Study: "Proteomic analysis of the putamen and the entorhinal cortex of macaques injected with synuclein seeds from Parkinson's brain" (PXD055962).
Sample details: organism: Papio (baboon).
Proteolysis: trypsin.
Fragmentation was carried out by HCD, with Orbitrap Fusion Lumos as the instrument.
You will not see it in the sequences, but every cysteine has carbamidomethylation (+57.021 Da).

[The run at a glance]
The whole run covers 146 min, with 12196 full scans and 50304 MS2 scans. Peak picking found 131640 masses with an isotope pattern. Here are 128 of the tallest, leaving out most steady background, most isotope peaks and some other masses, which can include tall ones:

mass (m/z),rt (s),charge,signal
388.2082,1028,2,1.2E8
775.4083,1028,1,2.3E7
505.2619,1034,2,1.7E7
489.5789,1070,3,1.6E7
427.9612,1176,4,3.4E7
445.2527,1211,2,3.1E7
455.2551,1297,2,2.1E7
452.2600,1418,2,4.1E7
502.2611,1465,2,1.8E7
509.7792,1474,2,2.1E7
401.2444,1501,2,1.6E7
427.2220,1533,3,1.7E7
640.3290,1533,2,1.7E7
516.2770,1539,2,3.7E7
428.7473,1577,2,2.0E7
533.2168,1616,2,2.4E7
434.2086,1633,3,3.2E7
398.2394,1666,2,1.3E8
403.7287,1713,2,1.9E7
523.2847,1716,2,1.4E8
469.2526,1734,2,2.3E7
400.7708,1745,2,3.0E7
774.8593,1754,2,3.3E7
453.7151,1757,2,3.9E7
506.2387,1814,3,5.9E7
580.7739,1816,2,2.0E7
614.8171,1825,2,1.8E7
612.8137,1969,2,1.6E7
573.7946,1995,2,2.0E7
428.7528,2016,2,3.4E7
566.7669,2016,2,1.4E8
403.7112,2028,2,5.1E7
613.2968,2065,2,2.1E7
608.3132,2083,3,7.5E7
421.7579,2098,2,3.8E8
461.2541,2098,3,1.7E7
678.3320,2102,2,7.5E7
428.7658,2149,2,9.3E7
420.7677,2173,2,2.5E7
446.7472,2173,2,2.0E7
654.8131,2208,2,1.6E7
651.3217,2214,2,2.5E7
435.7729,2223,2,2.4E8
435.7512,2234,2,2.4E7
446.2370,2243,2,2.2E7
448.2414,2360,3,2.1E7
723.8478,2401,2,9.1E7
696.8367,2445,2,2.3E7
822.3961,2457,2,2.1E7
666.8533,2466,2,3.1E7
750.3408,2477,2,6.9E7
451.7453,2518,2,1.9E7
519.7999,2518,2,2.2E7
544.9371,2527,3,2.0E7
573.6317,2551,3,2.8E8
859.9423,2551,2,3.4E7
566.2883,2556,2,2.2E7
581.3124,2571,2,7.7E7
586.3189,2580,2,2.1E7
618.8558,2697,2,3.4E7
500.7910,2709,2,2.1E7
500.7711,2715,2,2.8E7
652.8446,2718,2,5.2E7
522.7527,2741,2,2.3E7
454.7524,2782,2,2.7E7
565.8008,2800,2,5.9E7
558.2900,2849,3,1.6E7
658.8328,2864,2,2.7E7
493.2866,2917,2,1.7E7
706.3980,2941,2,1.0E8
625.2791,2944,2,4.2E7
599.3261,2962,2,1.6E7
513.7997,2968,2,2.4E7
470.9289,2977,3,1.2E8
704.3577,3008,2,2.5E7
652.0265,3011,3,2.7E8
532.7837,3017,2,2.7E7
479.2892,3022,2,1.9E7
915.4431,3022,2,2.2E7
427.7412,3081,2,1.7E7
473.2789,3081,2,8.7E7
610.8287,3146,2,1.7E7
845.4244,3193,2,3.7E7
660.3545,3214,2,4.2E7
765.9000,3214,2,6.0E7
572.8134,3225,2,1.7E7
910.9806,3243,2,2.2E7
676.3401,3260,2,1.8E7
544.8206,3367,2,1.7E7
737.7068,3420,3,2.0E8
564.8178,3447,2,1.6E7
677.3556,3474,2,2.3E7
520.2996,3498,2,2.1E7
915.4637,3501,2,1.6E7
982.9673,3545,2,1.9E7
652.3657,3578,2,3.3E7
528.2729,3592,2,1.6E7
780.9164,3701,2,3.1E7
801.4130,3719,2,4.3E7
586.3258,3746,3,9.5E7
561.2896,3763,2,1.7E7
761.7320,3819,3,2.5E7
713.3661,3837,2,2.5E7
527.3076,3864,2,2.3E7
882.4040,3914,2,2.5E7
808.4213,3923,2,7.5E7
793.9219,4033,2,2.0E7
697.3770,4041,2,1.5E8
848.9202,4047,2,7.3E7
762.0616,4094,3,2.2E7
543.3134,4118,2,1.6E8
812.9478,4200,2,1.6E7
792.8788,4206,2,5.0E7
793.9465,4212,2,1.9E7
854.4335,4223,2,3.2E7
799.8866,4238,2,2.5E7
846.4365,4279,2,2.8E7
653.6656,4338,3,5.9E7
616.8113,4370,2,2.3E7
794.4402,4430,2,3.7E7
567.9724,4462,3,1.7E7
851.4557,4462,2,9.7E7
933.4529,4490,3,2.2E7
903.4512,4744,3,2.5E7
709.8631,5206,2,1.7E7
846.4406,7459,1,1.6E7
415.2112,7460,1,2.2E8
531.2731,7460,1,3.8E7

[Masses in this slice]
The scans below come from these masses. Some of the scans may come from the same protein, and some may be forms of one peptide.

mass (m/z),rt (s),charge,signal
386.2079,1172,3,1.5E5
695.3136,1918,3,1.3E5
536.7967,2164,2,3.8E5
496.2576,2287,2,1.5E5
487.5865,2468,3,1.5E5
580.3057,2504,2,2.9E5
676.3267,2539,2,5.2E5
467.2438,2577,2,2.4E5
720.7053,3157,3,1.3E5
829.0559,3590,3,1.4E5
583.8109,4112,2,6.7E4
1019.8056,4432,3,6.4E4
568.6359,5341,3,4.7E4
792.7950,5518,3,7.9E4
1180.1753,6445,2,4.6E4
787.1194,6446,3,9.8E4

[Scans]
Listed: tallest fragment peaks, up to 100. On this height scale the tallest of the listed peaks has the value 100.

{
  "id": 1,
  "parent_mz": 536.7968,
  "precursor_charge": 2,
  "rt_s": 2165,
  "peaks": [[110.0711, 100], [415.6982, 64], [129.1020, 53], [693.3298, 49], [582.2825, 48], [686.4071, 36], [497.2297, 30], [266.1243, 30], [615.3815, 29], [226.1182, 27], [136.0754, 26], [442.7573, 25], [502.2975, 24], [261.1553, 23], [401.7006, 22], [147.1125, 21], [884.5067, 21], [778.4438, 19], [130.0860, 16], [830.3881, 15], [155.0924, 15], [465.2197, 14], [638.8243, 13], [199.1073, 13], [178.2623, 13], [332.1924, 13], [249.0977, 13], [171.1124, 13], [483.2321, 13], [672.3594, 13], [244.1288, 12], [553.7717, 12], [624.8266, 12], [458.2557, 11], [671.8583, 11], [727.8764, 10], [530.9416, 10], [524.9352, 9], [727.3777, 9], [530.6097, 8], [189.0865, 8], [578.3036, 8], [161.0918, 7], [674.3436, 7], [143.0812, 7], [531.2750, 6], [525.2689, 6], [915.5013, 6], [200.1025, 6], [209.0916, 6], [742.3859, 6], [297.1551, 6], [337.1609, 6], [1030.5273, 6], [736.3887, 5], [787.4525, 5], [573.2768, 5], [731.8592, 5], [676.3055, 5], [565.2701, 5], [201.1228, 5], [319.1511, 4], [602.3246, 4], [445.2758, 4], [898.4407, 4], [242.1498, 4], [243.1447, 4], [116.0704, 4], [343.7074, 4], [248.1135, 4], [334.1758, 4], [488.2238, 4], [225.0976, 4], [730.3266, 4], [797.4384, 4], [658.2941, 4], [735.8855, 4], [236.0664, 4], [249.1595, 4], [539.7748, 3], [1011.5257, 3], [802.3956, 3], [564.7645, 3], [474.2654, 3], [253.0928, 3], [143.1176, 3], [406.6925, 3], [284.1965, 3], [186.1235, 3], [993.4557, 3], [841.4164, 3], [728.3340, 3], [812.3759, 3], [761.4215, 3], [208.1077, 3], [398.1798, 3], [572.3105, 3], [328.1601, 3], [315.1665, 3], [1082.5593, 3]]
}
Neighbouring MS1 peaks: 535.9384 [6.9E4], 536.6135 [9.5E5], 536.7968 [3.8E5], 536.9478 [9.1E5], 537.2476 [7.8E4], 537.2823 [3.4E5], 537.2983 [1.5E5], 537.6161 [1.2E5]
Top candidate: STPTPELISK (90%)
Source protein: SH3-containing GRB2-like protein 3-interacting protein 1 (SGIP1, A0A096N715, Papio anubis)
Labelled peaks: 147.1125: y1 | 686.4071: y6 | 343.7074: y6^2 | 787.4525: y7 | 884.5067: y8 | 442.7573: y8^2 | 189.0865: b2 | 129.1020: y1-18 | 130.0860: y1-17 | 161.0918: a2
Apparently also in the isolation window: HQAQIDHYLGLANK [z=3] - 261.1553: y2 | 266.1243: b2 | 332.1924: y3 | 337.1609: b3 | 445.2758: y4 | 465.2197: b4 | 502.2975: y5 | 578.3036: b5 | 615.3815: y6 | 693.3298: b6 | 778.4438: y7 | 830.3881: b7 | 915.5013: y8 | 993.4557: b8 | 1030.5273: y9

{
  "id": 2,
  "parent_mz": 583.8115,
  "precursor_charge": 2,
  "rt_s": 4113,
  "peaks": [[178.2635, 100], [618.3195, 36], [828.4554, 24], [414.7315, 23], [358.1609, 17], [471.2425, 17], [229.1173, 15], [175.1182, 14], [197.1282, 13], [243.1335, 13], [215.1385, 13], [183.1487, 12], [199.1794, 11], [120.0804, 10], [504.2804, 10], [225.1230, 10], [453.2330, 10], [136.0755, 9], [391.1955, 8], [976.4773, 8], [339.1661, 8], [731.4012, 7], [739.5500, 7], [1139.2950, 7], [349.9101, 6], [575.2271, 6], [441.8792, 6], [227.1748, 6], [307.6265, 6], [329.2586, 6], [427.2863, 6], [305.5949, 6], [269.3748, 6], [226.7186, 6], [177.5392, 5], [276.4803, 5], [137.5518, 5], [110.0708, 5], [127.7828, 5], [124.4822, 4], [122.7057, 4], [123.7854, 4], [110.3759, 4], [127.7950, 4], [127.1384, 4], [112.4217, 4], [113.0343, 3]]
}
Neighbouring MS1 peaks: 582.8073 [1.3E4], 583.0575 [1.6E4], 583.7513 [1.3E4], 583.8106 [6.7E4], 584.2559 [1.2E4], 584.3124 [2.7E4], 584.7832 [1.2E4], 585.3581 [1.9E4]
Top candidate: [Gln->pyro-Glu]-QLNPINLTDR (99%)
Source protein: RNA 3'-terminal phosphate cyclase (RTCA, A0A096MT18, Papio anubis)
Labelled peaks: 175.1182: y1 | 391.1955: y3 | 504.2804: y4 | 618.3195: y5 | 731.4012: y6 | 828.4554: y7 | 414.7315: y7^2 | 225.1230: b2 | 339.1661: b3 | 197.1282: a2

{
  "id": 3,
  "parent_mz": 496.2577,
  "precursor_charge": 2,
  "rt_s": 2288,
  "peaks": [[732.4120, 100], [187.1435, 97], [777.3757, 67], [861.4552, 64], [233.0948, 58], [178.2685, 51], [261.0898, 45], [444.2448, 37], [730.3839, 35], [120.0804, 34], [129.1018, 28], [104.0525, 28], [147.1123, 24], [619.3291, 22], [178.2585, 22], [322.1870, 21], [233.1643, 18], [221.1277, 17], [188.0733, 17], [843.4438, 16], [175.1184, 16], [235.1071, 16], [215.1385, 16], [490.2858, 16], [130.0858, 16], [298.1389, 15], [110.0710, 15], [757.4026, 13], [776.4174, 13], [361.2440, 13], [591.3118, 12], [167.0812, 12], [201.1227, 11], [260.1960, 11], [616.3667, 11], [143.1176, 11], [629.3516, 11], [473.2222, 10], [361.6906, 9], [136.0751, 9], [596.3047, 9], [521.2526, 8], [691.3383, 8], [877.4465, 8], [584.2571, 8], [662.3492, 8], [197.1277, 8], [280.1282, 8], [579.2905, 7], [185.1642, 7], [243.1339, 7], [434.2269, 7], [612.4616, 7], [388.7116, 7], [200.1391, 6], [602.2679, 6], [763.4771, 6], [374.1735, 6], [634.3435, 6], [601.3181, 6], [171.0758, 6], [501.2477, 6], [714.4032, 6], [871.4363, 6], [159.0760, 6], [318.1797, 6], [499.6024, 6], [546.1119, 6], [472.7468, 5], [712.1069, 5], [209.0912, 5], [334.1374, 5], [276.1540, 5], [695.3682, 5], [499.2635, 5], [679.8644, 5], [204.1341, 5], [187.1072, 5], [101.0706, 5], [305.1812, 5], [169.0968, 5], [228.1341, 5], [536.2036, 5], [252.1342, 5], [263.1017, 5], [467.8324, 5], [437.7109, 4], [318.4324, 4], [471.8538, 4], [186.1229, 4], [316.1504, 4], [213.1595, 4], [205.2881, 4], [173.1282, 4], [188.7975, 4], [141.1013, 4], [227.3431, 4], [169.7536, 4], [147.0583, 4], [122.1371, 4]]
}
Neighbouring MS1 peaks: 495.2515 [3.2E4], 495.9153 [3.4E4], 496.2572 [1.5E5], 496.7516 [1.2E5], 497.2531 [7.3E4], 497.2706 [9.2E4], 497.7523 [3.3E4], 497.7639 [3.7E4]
Top candidate: TLDAFPAEK (99%)
Source protein: Serine/threonine-protein phosphatase CPPED1 (CPPED1, A0A096NLS5, Papio anubis)
Labelled peaks: 147.1123: y1 | 276.1540: y2 | 444.2448: y4 | 591.3118: y5 | 662.3492: y6 | 777.3757: y7 | 215.1385: b2 | 129.1018: y1-18 | 130.0858: y1-17 | 197.1277: b2-18 | 187.1435: a2 | 280.1282: PAE-18 internal | 298.1389: PAE internal | 334.1374: DAF internal | 120.0804: imm(F)
Apparently also in the isolation window: MELEETIK [z=2] - 260.1960: y2 | 261.0898: b2 | 361.2440: y3 | 374.1735: b3 | 490.2858: y4 | 619.3291: y5 | 732.4120: y6 | 861.4552: y7

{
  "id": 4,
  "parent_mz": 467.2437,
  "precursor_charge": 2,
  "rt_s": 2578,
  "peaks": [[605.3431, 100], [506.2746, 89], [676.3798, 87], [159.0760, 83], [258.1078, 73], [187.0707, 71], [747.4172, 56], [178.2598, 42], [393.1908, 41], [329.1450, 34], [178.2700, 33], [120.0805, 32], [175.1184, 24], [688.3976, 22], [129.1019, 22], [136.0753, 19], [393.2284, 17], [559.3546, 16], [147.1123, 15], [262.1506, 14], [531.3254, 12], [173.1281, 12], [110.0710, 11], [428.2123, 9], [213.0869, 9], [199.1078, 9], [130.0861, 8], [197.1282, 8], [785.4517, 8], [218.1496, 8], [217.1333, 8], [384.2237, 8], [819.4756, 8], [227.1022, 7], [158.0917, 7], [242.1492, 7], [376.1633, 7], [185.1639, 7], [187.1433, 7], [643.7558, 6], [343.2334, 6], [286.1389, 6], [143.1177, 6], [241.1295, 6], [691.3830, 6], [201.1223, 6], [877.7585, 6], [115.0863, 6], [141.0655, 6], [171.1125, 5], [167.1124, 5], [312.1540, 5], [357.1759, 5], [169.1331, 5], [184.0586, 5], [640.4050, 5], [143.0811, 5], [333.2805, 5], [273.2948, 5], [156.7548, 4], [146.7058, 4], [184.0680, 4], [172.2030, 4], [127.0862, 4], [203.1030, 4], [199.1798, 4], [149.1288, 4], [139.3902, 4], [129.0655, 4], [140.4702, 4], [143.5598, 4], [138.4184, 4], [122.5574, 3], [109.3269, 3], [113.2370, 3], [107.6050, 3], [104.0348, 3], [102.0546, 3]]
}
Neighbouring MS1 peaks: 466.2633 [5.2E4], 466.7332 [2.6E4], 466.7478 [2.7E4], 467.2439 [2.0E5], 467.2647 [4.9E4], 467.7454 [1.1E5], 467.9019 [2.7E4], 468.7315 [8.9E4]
Top candidate: DAAAVLMSR (99%)
Source protein: Tubulin-specific chaperone D (TBCD, A0A096NTQ7, Papio anubis)
Labelled peaks: 175.1184: y1 | 262.1506: y2 | 393.1908: y3 | 506.2746: y4 | 605.3431: y5 | 676.3798: y6 | 747.4172: y7 | 187.0707: b2 | 258.1078: b3 | 329.1450: b4 | 428.2123: b5 | 158.0917: y1-17 | 376.1633: y3-17 | 159.0760: a2 | 115.0863: AA-28 internal | 143.0811: AA internal | 143.1177: AV-28 internal | 171.1125: AV internal | 242.1492: AAV internal

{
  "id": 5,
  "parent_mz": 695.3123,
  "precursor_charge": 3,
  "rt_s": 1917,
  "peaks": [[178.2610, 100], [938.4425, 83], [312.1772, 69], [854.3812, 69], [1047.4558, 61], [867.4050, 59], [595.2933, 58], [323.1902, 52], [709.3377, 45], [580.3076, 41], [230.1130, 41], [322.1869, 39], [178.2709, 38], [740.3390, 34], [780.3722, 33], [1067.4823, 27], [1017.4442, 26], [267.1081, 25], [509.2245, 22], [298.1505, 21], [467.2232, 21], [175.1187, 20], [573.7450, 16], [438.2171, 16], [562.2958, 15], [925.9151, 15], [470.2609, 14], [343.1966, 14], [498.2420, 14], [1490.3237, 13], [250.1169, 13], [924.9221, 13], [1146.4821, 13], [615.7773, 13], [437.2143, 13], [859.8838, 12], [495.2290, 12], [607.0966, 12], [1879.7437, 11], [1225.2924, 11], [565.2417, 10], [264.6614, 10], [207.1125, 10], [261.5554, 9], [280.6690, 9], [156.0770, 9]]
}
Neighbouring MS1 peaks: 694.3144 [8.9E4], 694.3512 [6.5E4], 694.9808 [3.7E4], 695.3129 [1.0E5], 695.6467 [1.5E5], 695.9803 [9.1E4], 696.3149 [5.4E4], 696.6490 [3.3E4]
Top candidate: HEVTICNYEASANPADHR (99%)
Source protein: PITH domain-containing protein 1 (PITHD1, A0A096NWC7, Papio anubis)
Labelled peaks: 175.1187: y1 | 312.1772: y2 | 498.2420: y4 | 595.2933: y5 | 298.1505: y5^2 | 709.3377: y6 | 780.3722: y7 | 867.4050: y8 | 938.4425: y9 | 1067.4823: y10 | 615.7773: y11^2 | 859.8838: y15^2 | 267.1081: b2 | 467.2232: b4 | 580.3076: b5 | 740.3390: b6 | 854.3812: b7 | 1017.4442: b8 | 509.2245: b8^2 | 1146.4821: b9 | 573.7450: b9^2 | 562.2958: b5-18 | 230.1130: ASA internal

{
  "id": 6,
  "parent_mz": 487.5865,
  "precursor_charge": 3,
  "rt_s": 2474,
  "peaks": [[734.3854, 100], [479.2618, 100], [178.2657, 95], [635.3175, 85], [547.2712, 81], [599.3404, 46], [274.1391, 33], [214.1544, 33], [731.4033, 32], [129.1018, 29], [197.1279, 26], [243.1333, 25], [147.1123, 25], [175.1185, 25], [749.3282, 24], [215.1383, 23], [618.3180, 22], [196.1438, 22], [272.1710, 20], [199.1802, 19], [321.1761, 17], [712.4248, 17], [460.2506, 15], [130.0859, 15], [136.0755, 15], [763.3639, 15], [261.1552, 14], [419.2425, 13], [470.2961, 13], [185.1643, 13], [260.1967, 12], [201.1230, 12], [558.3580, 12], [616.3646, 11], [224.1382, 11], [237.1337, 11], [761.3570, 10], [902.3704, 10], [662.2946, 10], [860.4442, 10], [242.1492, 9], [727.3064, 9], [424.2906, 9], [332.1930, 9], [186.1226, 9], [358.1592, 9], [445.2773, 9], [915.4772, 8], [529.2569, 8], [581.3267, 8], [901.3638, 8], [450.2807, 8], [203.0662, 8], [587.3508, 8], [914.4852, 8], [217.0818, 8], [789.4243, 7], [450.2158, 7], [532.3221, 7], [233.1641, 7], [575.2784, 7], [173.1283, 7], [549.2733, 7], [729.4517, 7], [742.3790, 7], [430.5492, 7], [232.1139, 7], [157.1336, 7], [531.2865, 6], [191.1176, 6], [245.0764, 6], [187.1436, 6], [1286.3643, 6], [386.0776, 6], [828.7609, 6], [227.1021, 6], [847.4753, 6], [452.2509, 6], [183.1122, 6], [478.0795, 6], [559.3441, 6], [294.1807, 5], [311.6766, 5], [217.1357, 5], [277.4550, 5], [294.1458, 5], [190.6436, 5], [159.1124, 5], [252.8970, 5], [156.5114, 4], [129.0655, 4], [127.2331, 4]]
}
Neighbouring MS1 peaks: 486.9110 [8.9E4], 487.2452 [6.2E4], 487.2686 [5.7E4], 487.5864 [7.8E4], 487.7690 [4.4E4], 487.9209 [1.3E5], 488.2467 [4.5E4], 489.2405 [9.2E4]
Top candidate: KLLDELSDPESSK (99%)
Source protein: RAVE complex protein Rav1 C-terminal domain-containing protein (A0A096NM36, Papio anubis)
Labelled peaks: 147.1123: y1 | 321.1761: y3 | 450.2158: y4 | 547.2712: y5 | 274.1391: y5^2 | 662.2946: y6 | 749.3282: y7 | 470.2961: b4 | 599.3404: b5 | 712.4248: b6 | 914.4852: b8 | 129.1018: y1-18 | 130.0859: y1-17 | 529.2569: y5-18 | 581.3267: b5-18 | 358.1592: LDE internal

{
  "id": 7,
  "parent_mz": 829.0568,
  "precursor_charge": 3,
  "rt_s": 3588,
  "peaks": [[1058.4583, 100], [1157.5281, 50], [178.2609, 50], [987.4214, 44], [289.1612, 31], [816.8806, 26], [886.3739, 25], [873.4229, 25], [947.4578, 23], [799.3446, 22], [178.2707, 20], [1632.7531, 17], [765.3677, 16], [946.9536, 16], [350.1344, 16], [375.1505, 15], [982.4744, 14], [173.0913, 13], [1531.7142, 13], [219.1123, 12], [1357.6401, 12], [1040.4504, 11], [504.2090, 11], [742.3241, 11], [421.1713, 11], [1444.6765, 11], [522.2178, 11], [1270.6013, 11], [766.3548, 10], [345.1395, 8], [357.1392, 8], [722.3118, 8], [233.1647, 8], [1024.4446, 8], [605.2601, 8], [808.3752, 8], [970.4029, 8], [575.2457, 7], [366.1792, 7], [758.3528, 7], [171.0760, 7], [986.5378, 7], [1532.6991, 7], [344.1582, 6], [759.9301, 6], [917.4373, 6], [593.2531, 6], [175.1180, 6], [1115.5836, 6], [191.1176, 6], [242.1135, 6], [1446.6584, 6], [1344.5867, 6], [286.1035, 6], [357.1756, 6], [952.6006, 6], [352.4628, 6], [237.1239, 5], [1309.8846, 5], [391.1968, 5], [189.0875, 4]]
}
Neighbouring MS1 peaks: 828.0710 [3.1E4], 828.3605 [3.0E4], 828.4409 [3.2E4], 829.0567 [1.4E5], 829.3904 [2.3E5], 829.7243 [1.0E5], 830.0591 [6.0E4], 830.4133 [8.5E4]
Top candidate: ATSDFAFITSSSLVATSGHSNDNR (99%)
Source protein: RAVE complex protein Rav1 C-terminal domain-containing protein (A0A096NM36, Papio anubis)
Labelled peaks: 175.1180: y1 | 289.1612: y2 | 605.2601: y5 | 742.3241: y6 | 799.3446: y7 | 886.3739: y8 | 987.4214: y9 | 1058.4583: y10 | 1157.5281: y11 | 1270.6013: y12 | 1357.6401: y13 | 1444.6765: y14 | 1531.7142: y15 | 766.3548: y15^2 | 1632.7531: y16 | 816.8806: y16^2 | 873.4229: y17^2 | 946.9536: y18^2 | 982.4744: y19^2 | 173.0913: b2 | 375.1505: b4 | 522.2178: b5 | 593.2531: b6 | 970.4029: y9-17 | 1040.4504: y10-18 | 808.3752: y16-17^2 | 242.1135: b3-18 | 357.1392: b4-18 | 504.2090: b5-18 | 575.2457: b6-18 | 722.3118: b7-18 | 171.0760: TS-18 internal | 189.0875: TS internal | 191.1176: FA-28 internal | 219.1123: FA internal | 350.1344: SDF internal | 366.1792: FAF internal | 421.1713: SDFA internal | 947.4578: y18^2 M+1

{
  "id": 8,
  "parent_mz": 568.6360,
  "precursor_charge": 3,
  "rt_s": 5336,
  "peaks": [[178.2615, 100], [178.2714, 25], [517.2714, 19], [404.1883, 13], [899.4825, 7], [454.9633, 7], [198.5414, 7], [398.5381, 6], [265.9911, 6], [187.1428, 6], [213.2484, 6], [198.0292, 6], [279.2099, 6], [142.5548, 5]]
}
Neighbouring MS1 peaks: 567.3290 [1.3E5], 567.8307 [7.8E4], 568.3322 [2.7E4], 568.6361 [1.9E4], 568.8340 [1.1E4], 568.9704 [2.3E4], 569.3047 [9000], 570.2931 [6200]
Top candidate: TLLQIFEDNLLNDR (60%); or something else (40%)
Source protein: Tubulin-specific chaperone D (TBCD, A0A096NTQ7, Papio anubis), if the peptide is right
Labelled peaks: 404.1883: y3 | 517.2714: y4 | 187.1428: a2

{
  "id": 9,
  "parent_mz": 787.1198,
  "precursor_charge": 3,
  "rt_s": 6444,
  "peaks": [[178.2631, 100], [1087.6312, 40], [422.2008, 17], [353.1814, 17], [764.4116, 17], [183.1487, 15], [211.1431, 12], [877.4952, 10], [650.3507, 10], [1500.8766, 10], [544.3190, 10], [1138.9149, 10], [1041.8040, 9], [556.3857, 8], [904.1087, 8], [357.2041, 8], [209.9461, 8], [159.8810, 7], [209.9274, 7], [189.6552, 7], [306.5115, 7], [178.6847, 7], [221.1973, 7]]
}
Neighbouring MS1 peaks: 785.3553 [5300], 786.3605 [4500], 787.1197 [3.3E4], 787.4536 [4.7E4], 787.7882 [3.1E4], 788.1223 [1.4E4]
Top candidate: [Gln->pyro-Glu]-QLQSPLPLPTTLPLLSASIASTK (60%); or something else (40%)
Source protein: RAVE complex protein Rav1 C-terminal domain-containing protein (A0A096NM36, Papio anubis), if the peptide is right
Labelled peaks: 764.4116: y8 | 877.4952: y9 | 1087.6312: y11 | 544.3190: y11^2 | 353.1814: b3 | 650.3507: b6 | 422.2008: b4-18

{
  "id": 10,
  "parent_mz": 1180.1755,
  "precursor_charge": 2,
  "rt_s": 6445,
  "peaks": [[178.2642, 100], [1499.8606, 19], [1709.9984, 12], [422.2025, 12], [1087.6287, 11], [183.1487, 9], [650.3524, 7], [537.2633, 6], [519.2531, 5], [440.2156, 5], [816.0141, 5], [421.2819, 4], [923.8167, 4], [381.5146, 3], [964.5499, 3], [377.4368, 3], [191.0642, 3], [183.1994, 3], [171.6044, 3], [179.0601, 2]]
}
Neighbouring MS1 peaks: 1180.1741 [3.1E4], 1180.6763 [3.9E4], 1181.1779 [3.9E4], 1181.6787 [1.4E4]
Top candidate: [Gln->pyro-Glu]-QLQSPLPLPTTLPLLSASIASTK (60%); or something else (40%)
Source protein: RAVE complex protein Rav1 C-terminal domain-containing protein (A0A096NM36, Papio anubis), if the peptide is right
Labelled peaks: 1087.6287: y11 | 1499.8606: y15 | 1709.9984: y17 | 440.2156: b4 | 537.2633: b5 | 650.3524: b6 | 422.2025: b4-18 | 519.2531: b5-18 | 421.2819: PLPL internal

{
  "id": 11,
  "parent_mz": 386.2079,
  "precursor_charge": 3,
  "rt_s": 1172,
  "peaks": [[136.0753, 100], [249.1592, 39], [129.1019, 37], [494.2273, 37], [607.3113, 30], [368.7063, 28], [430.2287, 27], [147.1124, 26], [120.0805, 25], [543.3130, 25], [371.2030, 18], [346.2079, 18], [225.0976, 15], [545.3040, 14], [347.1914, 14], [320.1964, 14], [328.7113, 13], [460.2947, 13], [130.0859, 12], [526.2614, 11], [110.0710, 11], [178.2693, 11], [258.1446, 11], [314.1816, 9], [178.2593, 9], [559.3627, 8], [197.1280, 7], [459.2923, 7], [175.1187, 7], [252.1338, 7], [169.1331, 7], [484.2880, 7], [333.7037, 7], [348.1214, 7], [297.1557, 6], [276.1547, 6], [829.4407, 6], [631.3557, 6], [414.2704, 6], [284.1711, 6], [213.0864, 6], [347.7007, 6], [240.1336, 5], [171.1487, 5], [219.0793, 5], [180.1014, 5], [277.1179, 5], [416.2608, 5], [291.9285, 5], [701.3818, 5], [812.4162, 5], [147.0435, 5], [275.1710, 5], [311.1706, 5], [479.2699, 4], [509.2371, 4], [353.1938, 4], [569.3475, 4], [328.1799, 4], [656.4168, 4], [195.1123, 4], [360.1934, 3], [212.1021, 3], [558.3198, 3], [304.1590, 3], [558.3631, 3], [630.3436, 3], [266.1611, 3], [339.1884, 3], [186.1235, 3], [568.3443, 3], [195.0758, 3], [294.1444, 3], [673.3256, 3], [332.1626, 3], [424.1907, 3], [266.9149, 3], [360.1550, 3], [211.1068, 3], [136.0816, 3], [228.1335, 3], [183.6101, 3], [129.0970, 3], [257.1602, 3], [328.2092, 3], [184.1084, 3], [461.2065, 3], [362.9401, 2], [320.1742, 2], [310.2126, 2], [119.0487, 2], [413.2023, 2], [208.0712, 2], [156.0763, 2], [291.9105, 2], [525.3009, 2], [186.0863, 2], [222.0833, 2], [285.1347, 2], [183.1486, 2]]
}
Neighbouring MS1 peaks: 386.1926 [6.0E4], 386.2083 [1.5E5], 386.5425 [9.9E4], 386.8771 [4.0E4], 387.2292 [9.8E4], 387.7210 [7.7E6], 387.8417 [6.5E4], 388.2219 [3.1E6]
Top candidate: KGQPDFISHK (99%)
Source protein: RAVE complex protein Rav1 C-terminal domain-containing protein (A0A096NM36, Papio anubis)
Labelled peaks: 147.1124: y1 | 284.1711: y2 | 371.2030: y3 | 484.2880: y4 | 631.3557: y5 | 186.1235: b2 | 314.1816: b3 | 526.2614: b5 | 673.3256: b6 | 129.1019: y1-18 | 130.0859: y1-17 | 266.1611: y2-18 | 353.1938: y3-18 | 297.1557: b3-17 | 509.2371: b5-17 | 110.0710: imm(H) | 120.0805: imm(F)

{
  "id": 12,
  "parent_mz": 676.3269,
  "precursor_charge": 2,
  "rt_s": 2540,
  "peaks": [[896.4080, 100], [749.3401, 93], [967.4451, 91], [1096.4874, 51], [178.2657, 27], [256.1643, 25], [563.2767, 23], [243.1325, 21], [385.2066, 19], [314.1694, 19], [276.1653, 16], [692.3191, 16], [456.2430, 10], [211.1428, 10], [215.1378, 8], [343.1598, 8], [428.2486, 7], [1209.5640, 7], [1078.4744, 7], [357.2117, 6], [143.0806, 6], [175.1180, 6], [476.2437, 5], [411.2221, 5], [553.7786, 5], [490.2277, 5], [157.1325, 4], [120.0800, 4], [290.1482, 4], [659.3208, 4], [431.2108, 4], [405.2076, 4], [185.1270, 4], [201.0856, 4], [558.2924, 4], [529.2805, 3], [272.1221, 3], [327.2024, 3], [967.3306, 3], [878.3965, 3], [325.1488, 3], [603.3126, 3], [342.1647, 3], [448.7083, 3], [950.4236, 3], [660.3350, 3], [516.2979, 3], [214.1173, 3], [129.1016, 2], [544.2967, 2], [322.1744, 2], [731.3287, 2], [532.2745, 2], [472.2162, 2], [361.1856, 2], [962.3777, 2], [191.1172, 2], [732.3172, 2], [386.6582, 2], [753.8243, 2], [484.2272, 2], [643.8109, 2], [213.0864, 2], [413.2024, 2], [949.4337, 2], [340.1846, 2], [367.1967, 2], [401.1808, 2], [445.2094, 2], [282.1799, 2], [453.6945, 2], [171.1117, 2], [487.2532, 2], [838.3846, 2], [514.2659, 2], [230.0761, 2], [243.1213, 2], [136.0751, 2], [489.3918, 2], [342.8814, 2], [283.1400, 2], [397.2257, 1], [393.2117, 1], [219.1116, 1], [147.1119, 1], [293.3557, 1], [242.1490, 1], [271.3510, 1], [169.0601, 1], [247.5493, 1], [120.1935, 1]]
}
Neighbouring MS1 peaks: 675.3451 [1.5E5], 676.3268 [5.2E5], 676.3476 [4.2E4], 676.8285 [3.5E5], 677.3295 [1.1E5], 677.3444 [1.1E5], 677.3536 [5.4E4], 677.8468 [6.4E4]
Top candidate: AALEAFGESAETR (99%)
Source protein: Tubulin-specific chaperone D (TBCD, A0A096NTQ7, Papio anubis)
Labelled peaks: 175.1180: y1 | 276.1653: y2 | 405.2076: y3 | 476.2437: y4 | 563.2767: y5 | 692.3191: y6 | 749.3401: y7 | 896.4080: y8 | 448.7083: y8^2 | 967.4451: y9 | 484.2272: y9^2 | 1096.4874: y10 | 1209.5640: y11 | 143.0806: b2 | 256.1643: b3 | 385.2066: b4 | 456.2430: b5 | 603.3126: b6 | 660.3350: b7 | 731.3287: y7-18 | 732.3172: y7-17 | 878.3965: y8-18 | 949.4337: y9-18 | 950.4236: y9-17 | 1078.4744: y10-18 | 367.1967: b4-18 | 357.2117: a4 | 428.2486: a5 | 157.1325: AL-28 internal | 185.1270: AL internal | 191.1172: AF-28 internal | 201.0856: EA internal | 215.1378: LE-28 internal | 219.1116: AF internal | 243.1325: LE internal | 314.1694: ALE internal | 120.0800: imm(F)

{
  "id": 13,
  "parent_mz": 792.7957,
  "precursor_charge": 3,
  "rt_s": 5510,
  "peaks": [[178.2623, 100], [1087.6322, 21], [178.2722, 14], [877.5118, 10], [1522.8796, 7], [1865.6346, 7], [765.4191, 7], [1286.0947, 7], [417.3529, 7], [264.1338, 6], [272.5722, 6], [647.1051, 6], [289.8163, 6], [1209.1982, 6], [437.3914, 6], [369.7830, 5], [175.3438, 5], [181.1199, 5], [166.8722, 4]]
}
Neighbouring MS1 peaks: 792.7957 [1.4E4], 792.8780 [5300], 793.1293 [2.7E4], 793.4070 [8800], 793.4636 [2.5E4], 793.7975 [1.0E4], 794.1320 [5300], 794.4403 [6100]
Top candidate: QLQSPLPLPTTLPLLSASIASTK (60%); or something else (40%)
Source protein: RAVE complex protein Rav1 C-terminal domain-containing protein (A0A096NM36, Papio anubis), if the peptide is right
Labelled peaks: 1087.6322: y11 | 877.5118: b8

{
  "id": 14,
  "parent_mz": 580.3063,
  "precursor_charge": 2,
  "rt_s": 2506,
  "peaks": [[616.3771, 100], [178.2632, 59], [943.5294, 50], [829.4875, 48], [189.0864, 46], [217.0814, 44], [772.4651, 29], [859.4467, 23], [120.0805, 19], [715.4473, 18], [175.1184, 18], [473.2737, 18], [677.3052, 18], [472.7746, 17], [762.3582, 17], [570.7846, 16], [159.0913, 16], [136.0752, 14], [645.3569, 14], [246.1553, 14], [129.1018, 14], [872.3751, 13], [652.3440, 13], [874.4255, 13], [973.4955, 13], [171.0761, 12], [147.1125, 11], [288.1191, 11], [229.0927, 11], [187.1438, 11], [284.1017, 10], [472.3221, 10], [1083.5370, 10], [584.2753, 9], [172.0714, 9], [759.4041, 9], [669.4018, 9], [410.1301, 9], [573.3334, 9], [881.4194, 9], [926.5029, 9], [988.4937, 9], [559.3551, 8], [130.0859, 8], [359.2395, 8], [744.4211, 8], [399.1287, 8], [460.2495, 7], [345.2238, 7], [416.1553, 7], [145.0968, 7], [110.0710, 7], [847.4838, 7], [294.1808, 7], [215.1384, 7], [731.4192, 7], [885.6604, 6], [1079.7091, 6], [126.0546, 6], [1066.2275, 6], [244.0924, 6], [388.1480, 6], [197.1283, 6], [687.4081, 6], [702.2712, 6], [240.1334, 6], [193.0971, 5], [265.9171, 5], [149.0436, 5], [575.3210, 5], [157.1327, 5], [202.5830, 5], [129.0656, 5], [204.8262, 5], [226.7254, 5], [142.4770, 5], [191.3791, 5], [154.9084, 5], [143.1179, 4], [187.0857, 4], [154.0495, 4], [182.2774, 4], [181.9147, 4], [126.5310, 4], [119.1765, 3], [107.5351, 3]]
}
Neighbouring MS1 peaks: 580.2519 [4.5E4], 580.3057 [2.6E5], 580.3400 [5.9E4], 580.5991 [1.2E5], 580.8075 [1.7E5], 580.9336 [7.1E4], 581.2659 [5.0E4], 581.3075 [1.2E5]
Top candidate: SENGGVGSLLAR (99%)
Source protein: SH3-containing GRB2-like protein 3-interacting protein 1 (SGIP1, A0A096N715, Papio anubis)
Labelled peaks: 175.1184: y1 | 246.1553: y2 | 359.2395: y3 | 472.3221: y4 | 559.3551: y5 | 616.3771: y6 | 715.4473: y7 | 772.4651: y8 | 829.4875: y9 | 943.5294: y10 | 217.0814: b2 | 388.1480: b4 | 926.5029: y10-17 | 189.0864: a2 | 229.0927: NGG internal

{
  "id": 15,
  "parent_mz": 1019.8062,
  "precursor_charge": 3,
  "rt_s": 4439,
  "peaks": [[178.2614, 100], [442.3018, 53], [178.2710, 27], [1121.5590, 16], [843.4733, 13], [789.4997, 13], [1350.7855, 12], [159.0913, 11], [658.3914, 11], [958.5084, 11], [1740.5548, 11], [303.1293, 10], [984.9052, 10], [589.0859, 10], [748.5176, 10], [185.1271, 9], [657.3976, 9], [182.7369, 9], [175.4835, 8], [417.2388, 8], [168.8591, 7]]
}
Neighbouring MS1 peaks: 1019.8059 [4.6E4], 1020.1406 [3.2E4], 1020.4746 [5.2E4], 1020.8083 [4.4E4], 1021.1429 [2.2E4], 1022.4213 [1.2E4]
Top candidate: ALSDGSGSSGIDWSNVTSSQYDWSQPVVK (60%); or something else (40%)
Source protein: RAVE complex protein Rav1 C-terminal domain-containing protein (A0A096NM36, Papio anubis), if the peptide is right
Labelled peaks: 442.3018: y4 | 657.3976: y6 | 843.4733: y7 | 958.5084: y8 | 1121.5590: y9 | 185.1271: b2 | 303.1293: SSQ internal | 159.0913: imm(W)

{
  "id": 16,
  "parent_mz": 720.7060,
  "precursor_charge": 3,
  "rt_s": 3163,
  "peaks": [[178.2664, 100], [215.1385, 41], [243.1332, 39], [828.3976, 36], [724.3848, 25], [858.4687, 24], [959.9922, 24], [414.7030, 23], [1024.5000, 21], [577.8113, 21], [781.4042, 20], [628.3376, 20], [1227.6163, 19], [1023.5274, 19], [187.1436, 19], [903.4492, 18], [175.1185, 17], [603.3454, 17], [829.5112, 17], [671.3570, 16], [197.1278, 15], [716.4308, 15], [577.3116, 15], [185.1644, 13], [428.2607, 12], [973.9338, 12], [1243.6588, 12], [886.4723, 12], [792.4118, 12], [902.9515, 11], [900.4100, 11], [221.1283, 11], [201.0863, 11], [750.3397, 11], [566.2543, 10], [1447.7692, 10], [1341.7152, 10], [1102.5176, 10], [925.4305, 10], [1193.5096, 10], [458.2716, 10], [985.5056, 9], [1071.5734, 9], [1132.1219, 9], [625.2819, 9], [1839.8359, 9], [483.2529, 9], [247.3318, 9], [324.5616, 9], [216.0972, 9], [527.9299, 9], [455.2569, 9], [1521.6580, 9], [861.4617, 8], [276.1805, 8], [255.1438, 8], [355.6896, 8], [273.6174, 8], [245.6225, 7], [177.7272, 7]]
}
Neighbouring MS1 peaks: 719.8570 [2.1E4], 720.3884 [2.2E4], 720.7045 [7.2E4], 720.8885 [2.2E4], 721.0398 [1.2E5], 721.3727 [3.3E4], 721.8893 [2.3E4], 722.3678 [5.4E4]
Top candidate: LELNENPDVLHQDIQQVR (99%)
Source protein: Clavesin-1 (CLVS1, A0A096N535, Papio anubis)
Labelled peaks: 175.1185: y1 | 886.4723: y7 | 1023.5274: y8 | 1447.7692: y12 | 724.3848: y12^2 | 781.4042: y13^2 | 902.9515: y15^2 | 243.1332: b2 | 925.4305: b8 | 1024.5000: b9 | 215.1385: a2 | 903.4492: y15^2 M+1

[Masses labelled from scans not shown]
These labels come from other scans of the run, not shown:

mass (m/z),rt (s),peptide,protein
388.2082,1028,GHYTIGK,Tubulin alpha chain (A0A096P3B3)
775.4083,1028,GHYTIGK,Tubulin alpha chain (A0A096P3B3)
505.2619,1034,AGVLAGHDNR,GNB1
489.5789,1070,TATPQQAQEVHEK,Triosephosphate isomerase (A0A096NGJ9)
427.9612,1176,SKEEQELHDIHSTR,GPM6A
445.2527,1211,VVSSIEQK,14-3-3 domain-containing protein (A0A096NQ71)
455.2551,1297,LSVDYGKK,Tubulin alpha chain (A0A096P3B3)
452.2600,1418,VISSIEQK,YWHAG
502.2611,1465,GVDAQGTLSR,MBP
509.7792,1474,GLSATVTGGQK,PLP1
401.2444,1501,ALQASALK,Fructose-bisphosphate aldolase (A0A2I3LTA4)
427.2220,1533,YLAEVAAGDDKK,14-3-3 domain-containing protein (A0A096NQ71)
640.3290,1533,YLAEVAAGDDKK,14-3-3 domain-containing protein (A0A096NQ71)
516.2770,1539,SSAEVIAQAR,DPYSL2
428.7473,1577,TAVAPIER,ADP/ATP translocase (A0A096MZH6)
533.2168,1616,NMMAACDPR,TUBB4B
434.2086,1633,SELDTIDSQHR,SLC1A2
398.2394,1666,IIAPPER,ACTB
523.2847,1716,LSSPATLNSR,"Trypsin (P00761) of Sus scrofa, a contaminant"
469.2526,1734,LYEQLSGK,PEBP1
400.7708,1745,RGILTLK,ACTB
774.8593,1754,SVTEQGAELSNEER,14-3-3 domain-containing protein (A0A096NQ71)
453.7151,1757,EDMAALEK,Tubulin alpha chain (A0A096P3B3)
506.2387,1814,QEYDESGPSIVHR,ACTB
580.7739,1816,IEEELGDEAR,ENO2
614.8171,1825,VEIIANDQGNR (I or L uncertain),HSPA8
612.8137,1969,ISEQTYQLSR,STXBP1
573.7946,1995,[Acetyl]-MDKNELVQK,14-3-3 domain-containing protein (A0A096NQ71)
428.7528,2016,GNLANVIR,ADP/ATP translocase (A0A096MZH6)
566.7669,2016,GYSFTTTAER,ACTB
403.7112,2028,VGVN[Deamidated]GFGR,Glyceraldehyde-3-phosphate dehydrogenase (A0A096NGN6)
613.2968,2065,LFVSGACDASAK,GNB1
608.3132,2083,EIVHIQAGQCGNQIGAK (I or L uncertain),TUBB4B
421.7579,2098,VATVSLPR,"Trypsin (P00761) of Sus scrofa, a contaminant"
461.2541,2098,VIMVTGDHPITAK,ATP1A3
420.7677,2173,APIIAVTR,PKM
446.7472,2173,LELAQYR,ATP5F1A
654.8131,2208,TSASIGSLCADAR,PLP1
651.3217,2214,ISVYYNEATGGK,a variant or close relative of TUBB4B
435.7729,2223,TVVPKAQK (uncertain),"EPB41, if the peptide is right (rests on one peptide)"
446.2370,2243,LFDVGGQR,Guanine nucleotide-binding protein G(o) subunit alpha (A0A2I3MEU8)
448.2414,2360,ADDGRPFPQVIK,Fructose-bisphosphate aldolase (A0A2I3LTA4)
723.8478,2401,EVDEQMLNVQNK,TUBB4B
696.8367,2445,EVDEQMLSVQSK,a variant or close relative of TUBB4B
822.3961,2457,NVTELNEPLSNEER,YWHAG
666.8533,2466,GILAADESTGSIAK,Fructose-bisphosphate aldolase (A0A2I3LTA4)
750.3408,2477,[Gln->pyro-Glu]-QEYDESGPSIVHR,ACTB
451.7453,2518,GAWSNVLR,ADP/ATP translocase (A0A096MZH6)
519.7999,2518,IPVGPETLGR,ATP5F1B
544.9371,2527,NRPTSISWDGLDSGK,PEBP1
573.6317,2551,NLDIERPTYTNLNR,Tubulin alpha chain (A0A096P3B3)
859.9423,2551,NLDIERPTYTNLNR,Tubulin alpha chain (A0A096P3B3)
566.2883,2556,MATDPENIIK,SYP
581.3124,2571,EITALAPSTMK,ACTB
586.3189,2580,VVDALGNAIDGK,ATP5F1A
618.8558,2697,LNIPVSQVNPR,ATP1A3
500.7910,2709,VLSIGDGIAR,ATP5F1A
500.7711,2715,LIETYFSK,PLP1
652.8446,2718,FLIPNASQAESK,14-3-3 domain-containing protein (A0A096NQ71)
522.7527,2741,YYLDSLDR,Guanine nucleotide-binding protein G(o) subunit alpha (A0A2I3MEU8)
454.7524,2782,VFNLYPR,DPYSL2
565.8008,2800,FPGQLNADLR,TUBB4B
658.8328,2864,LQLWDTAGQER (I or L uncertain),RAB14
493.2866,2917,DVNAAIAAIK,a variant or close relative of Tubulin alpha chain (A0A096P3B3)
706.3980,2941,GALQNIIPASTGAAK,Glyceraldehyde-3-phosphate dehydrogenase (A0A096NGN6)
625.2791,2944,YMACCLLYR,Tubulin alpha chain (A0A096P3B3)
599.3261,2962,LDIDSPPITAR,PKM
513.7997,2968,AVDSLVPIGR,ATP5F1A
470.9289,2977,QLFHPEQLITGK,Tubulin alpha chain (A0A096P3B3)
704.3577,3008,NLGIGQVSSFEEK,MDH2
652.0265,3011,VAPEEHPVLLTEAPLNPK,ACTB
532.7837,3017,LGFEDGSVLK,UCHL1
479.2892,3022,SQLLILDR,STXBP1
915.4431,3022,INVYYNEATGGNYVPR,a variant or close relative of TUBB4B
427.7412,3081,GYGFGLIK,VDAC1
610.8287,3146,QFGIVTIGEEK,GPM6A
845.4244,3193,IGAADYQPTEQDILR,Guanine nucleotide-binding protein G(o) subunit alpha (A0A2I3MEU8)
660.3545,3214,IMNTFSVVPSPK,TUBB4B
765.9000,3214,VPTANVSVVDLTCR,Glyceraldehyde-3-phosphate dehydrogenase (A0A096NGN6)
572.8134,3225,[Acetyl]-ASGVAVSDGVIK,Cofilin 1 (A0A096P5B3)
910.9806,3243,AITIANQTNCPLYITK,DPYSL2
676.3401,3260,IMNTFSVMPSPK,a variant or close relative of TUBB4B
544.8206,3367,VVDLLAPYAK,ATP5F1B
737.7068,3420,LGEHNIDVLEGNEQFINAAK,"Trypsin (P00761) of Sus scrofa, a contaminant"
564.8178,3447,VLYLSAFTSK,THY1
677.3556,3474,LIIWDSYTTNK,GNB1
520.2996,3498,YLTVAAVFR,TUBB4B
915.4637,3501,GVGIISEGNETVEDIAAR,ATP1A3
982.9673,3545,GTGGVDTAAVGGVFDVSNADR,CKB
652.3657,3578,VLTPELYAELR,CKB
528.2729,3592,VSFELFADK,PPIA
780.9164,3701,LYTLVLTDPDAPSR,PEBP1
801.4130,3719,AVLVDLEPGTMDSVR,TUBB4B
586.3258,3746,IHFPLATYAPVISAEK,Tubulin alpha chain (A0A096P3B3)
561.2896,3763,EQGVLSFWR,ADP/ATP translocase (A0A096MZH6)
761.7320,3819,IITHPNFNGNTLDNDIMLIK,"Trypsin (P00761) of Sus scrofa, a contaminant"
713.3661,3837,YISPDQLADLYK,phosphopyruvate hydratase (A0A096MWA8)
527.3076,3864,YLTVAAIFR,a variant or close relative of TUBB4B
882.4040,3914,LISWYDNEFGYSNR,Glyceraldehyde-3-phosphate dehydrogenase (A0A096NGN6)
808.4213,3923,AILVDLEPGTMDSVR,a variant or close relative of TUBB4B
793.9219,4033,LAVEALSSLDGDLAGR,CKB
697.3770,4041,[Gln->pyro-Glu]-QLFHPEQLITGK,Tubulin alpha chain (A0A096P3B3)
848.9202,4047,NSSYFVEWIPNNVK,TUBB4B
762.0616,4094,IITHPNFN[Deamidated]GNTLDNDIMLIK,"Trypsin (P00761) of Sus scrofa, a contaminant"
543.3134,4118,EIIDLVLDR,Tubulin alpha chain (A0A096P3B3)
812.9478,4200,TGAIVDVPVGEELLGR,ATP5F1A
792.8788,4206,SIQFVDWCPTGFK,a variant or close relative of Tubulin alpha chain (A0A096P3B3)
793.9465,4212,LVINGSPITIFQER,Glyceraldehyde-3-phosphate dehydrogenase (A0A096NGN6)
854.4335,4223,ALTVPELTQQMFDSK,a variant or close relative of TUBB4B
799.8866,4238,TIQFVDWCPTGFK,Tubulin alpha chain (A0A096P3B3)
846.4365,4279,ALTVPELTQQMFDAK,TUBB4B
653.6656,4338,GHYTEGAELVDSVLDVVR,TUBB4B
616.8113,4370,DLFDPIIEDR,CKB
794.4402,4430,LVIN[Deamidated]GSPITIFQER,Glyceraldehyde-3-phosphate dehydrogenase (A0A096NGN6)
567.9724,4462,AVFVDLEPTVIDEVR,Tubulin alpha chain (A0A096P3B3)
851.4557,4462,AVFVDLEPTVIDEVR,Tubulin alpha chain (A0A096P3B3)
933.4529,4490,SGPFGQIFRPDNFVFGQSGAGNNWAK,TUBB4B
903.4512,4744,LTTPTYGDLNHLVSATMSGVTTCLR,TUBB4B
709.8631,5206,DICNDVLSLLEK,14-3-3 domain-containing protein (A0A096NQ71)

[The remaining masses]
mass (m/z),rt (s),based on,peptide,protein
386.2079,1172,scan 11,KGQPDFISHK,RAVE complex protein Rav1 C-terminal domain-containing protein (A0A096NM36)
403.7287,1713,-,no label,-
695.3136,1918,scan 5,HEVTICNYEASANPADHR,PITHD1
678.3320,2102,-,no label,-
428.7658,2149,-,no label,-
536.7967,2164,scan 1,STPTPELISK,SGIP1
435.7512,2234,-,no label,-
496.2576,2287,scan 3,TLDAFPAEK,CPPED1
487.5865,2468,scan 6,KLLDELSDPESSK,RAVE complex protein Rav1 C-terminal domain-containing protein (A0A096NM36)
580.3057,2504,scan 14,SENGGVGSLLAR,SGIP1
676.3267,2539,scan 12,AALEAFGESAETR,TBCD
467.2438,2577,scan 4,DAAAVLMSR,TBCD
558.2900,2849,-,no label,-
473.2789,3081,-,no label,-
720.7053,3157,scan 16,LELNENPDVLHQDIQQVR,CLVS1
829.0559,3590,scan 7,ATSDFAFITSSSLVATSGHSNDNR,RAVE complex protein Rav1 C-terminal domain-containing protein (A0A096NM36)
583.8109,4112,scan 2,[Gln->pyro-Glu]-QLNPINLTDR,RTCA
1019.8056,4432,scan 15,ALSDGSGSSGIDWSNVTSSQYDWSQPVVK (uncertain),"RAVE complex protein Rav1 C-terminal domain-containing protein (A0A096NM36), if the peptide is right"
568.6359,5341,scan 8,TLLQIFEDNLLNDR (uncertain),"TBCD, if the peptide is right"
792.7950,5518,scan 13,QLQSPLPLPTTLPLLSASIASTK (uncertain),"RAVE complex protein Rav1 C-terminal domain-containing protein (A0A096NM36), if the peptide is right"
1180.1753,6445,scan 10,[Gln->pyro-Glu]-QLQSPLPLPTTLPLLSASIASTK (uncertain),"RAVE complex protein Rav1 C-terminal domain-containing protein (A0A096NM36), if the peptide is right"
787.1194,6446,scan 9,[Gln->pyro-Glu]-QLQSPLPLPTTLPLLSASIASTK (uncertain),"RAVE complex protein Rav1 C-terminal domain-containing protein (A0A096NM36), if the peptide is right"
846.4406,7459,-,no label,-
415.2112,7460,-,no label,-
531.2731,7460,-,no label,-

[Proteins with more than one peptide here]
- Scans 1 and 14: 2 peptides of SH3-containing GRB2-like protein 3-interacting protein 1 (SGIP1, A0A096N715, Papio anubis). These scans cover residues 183-192 and 794-805 of its 859 residues.
- Scans 4 and 12: 2 peptides of Tubulin-specific chaperone D (TBCD, A0A096NTQ7, Papio anubis). These scans cover residues 25-37 and 205-213 of its 1255 residues. Scan 8 may belong here too.
- Scans 6, 7 and 11: 3 peptides of RAVE complex protein Rav1 C-terminal domain-containing protein (A0A096NM36, Papio anubis). These scans cover residues 801-813, 1921-1930 and 2855-2878 of its 3037 residues. Scans 9, 10, 13 and 15 may belong here too.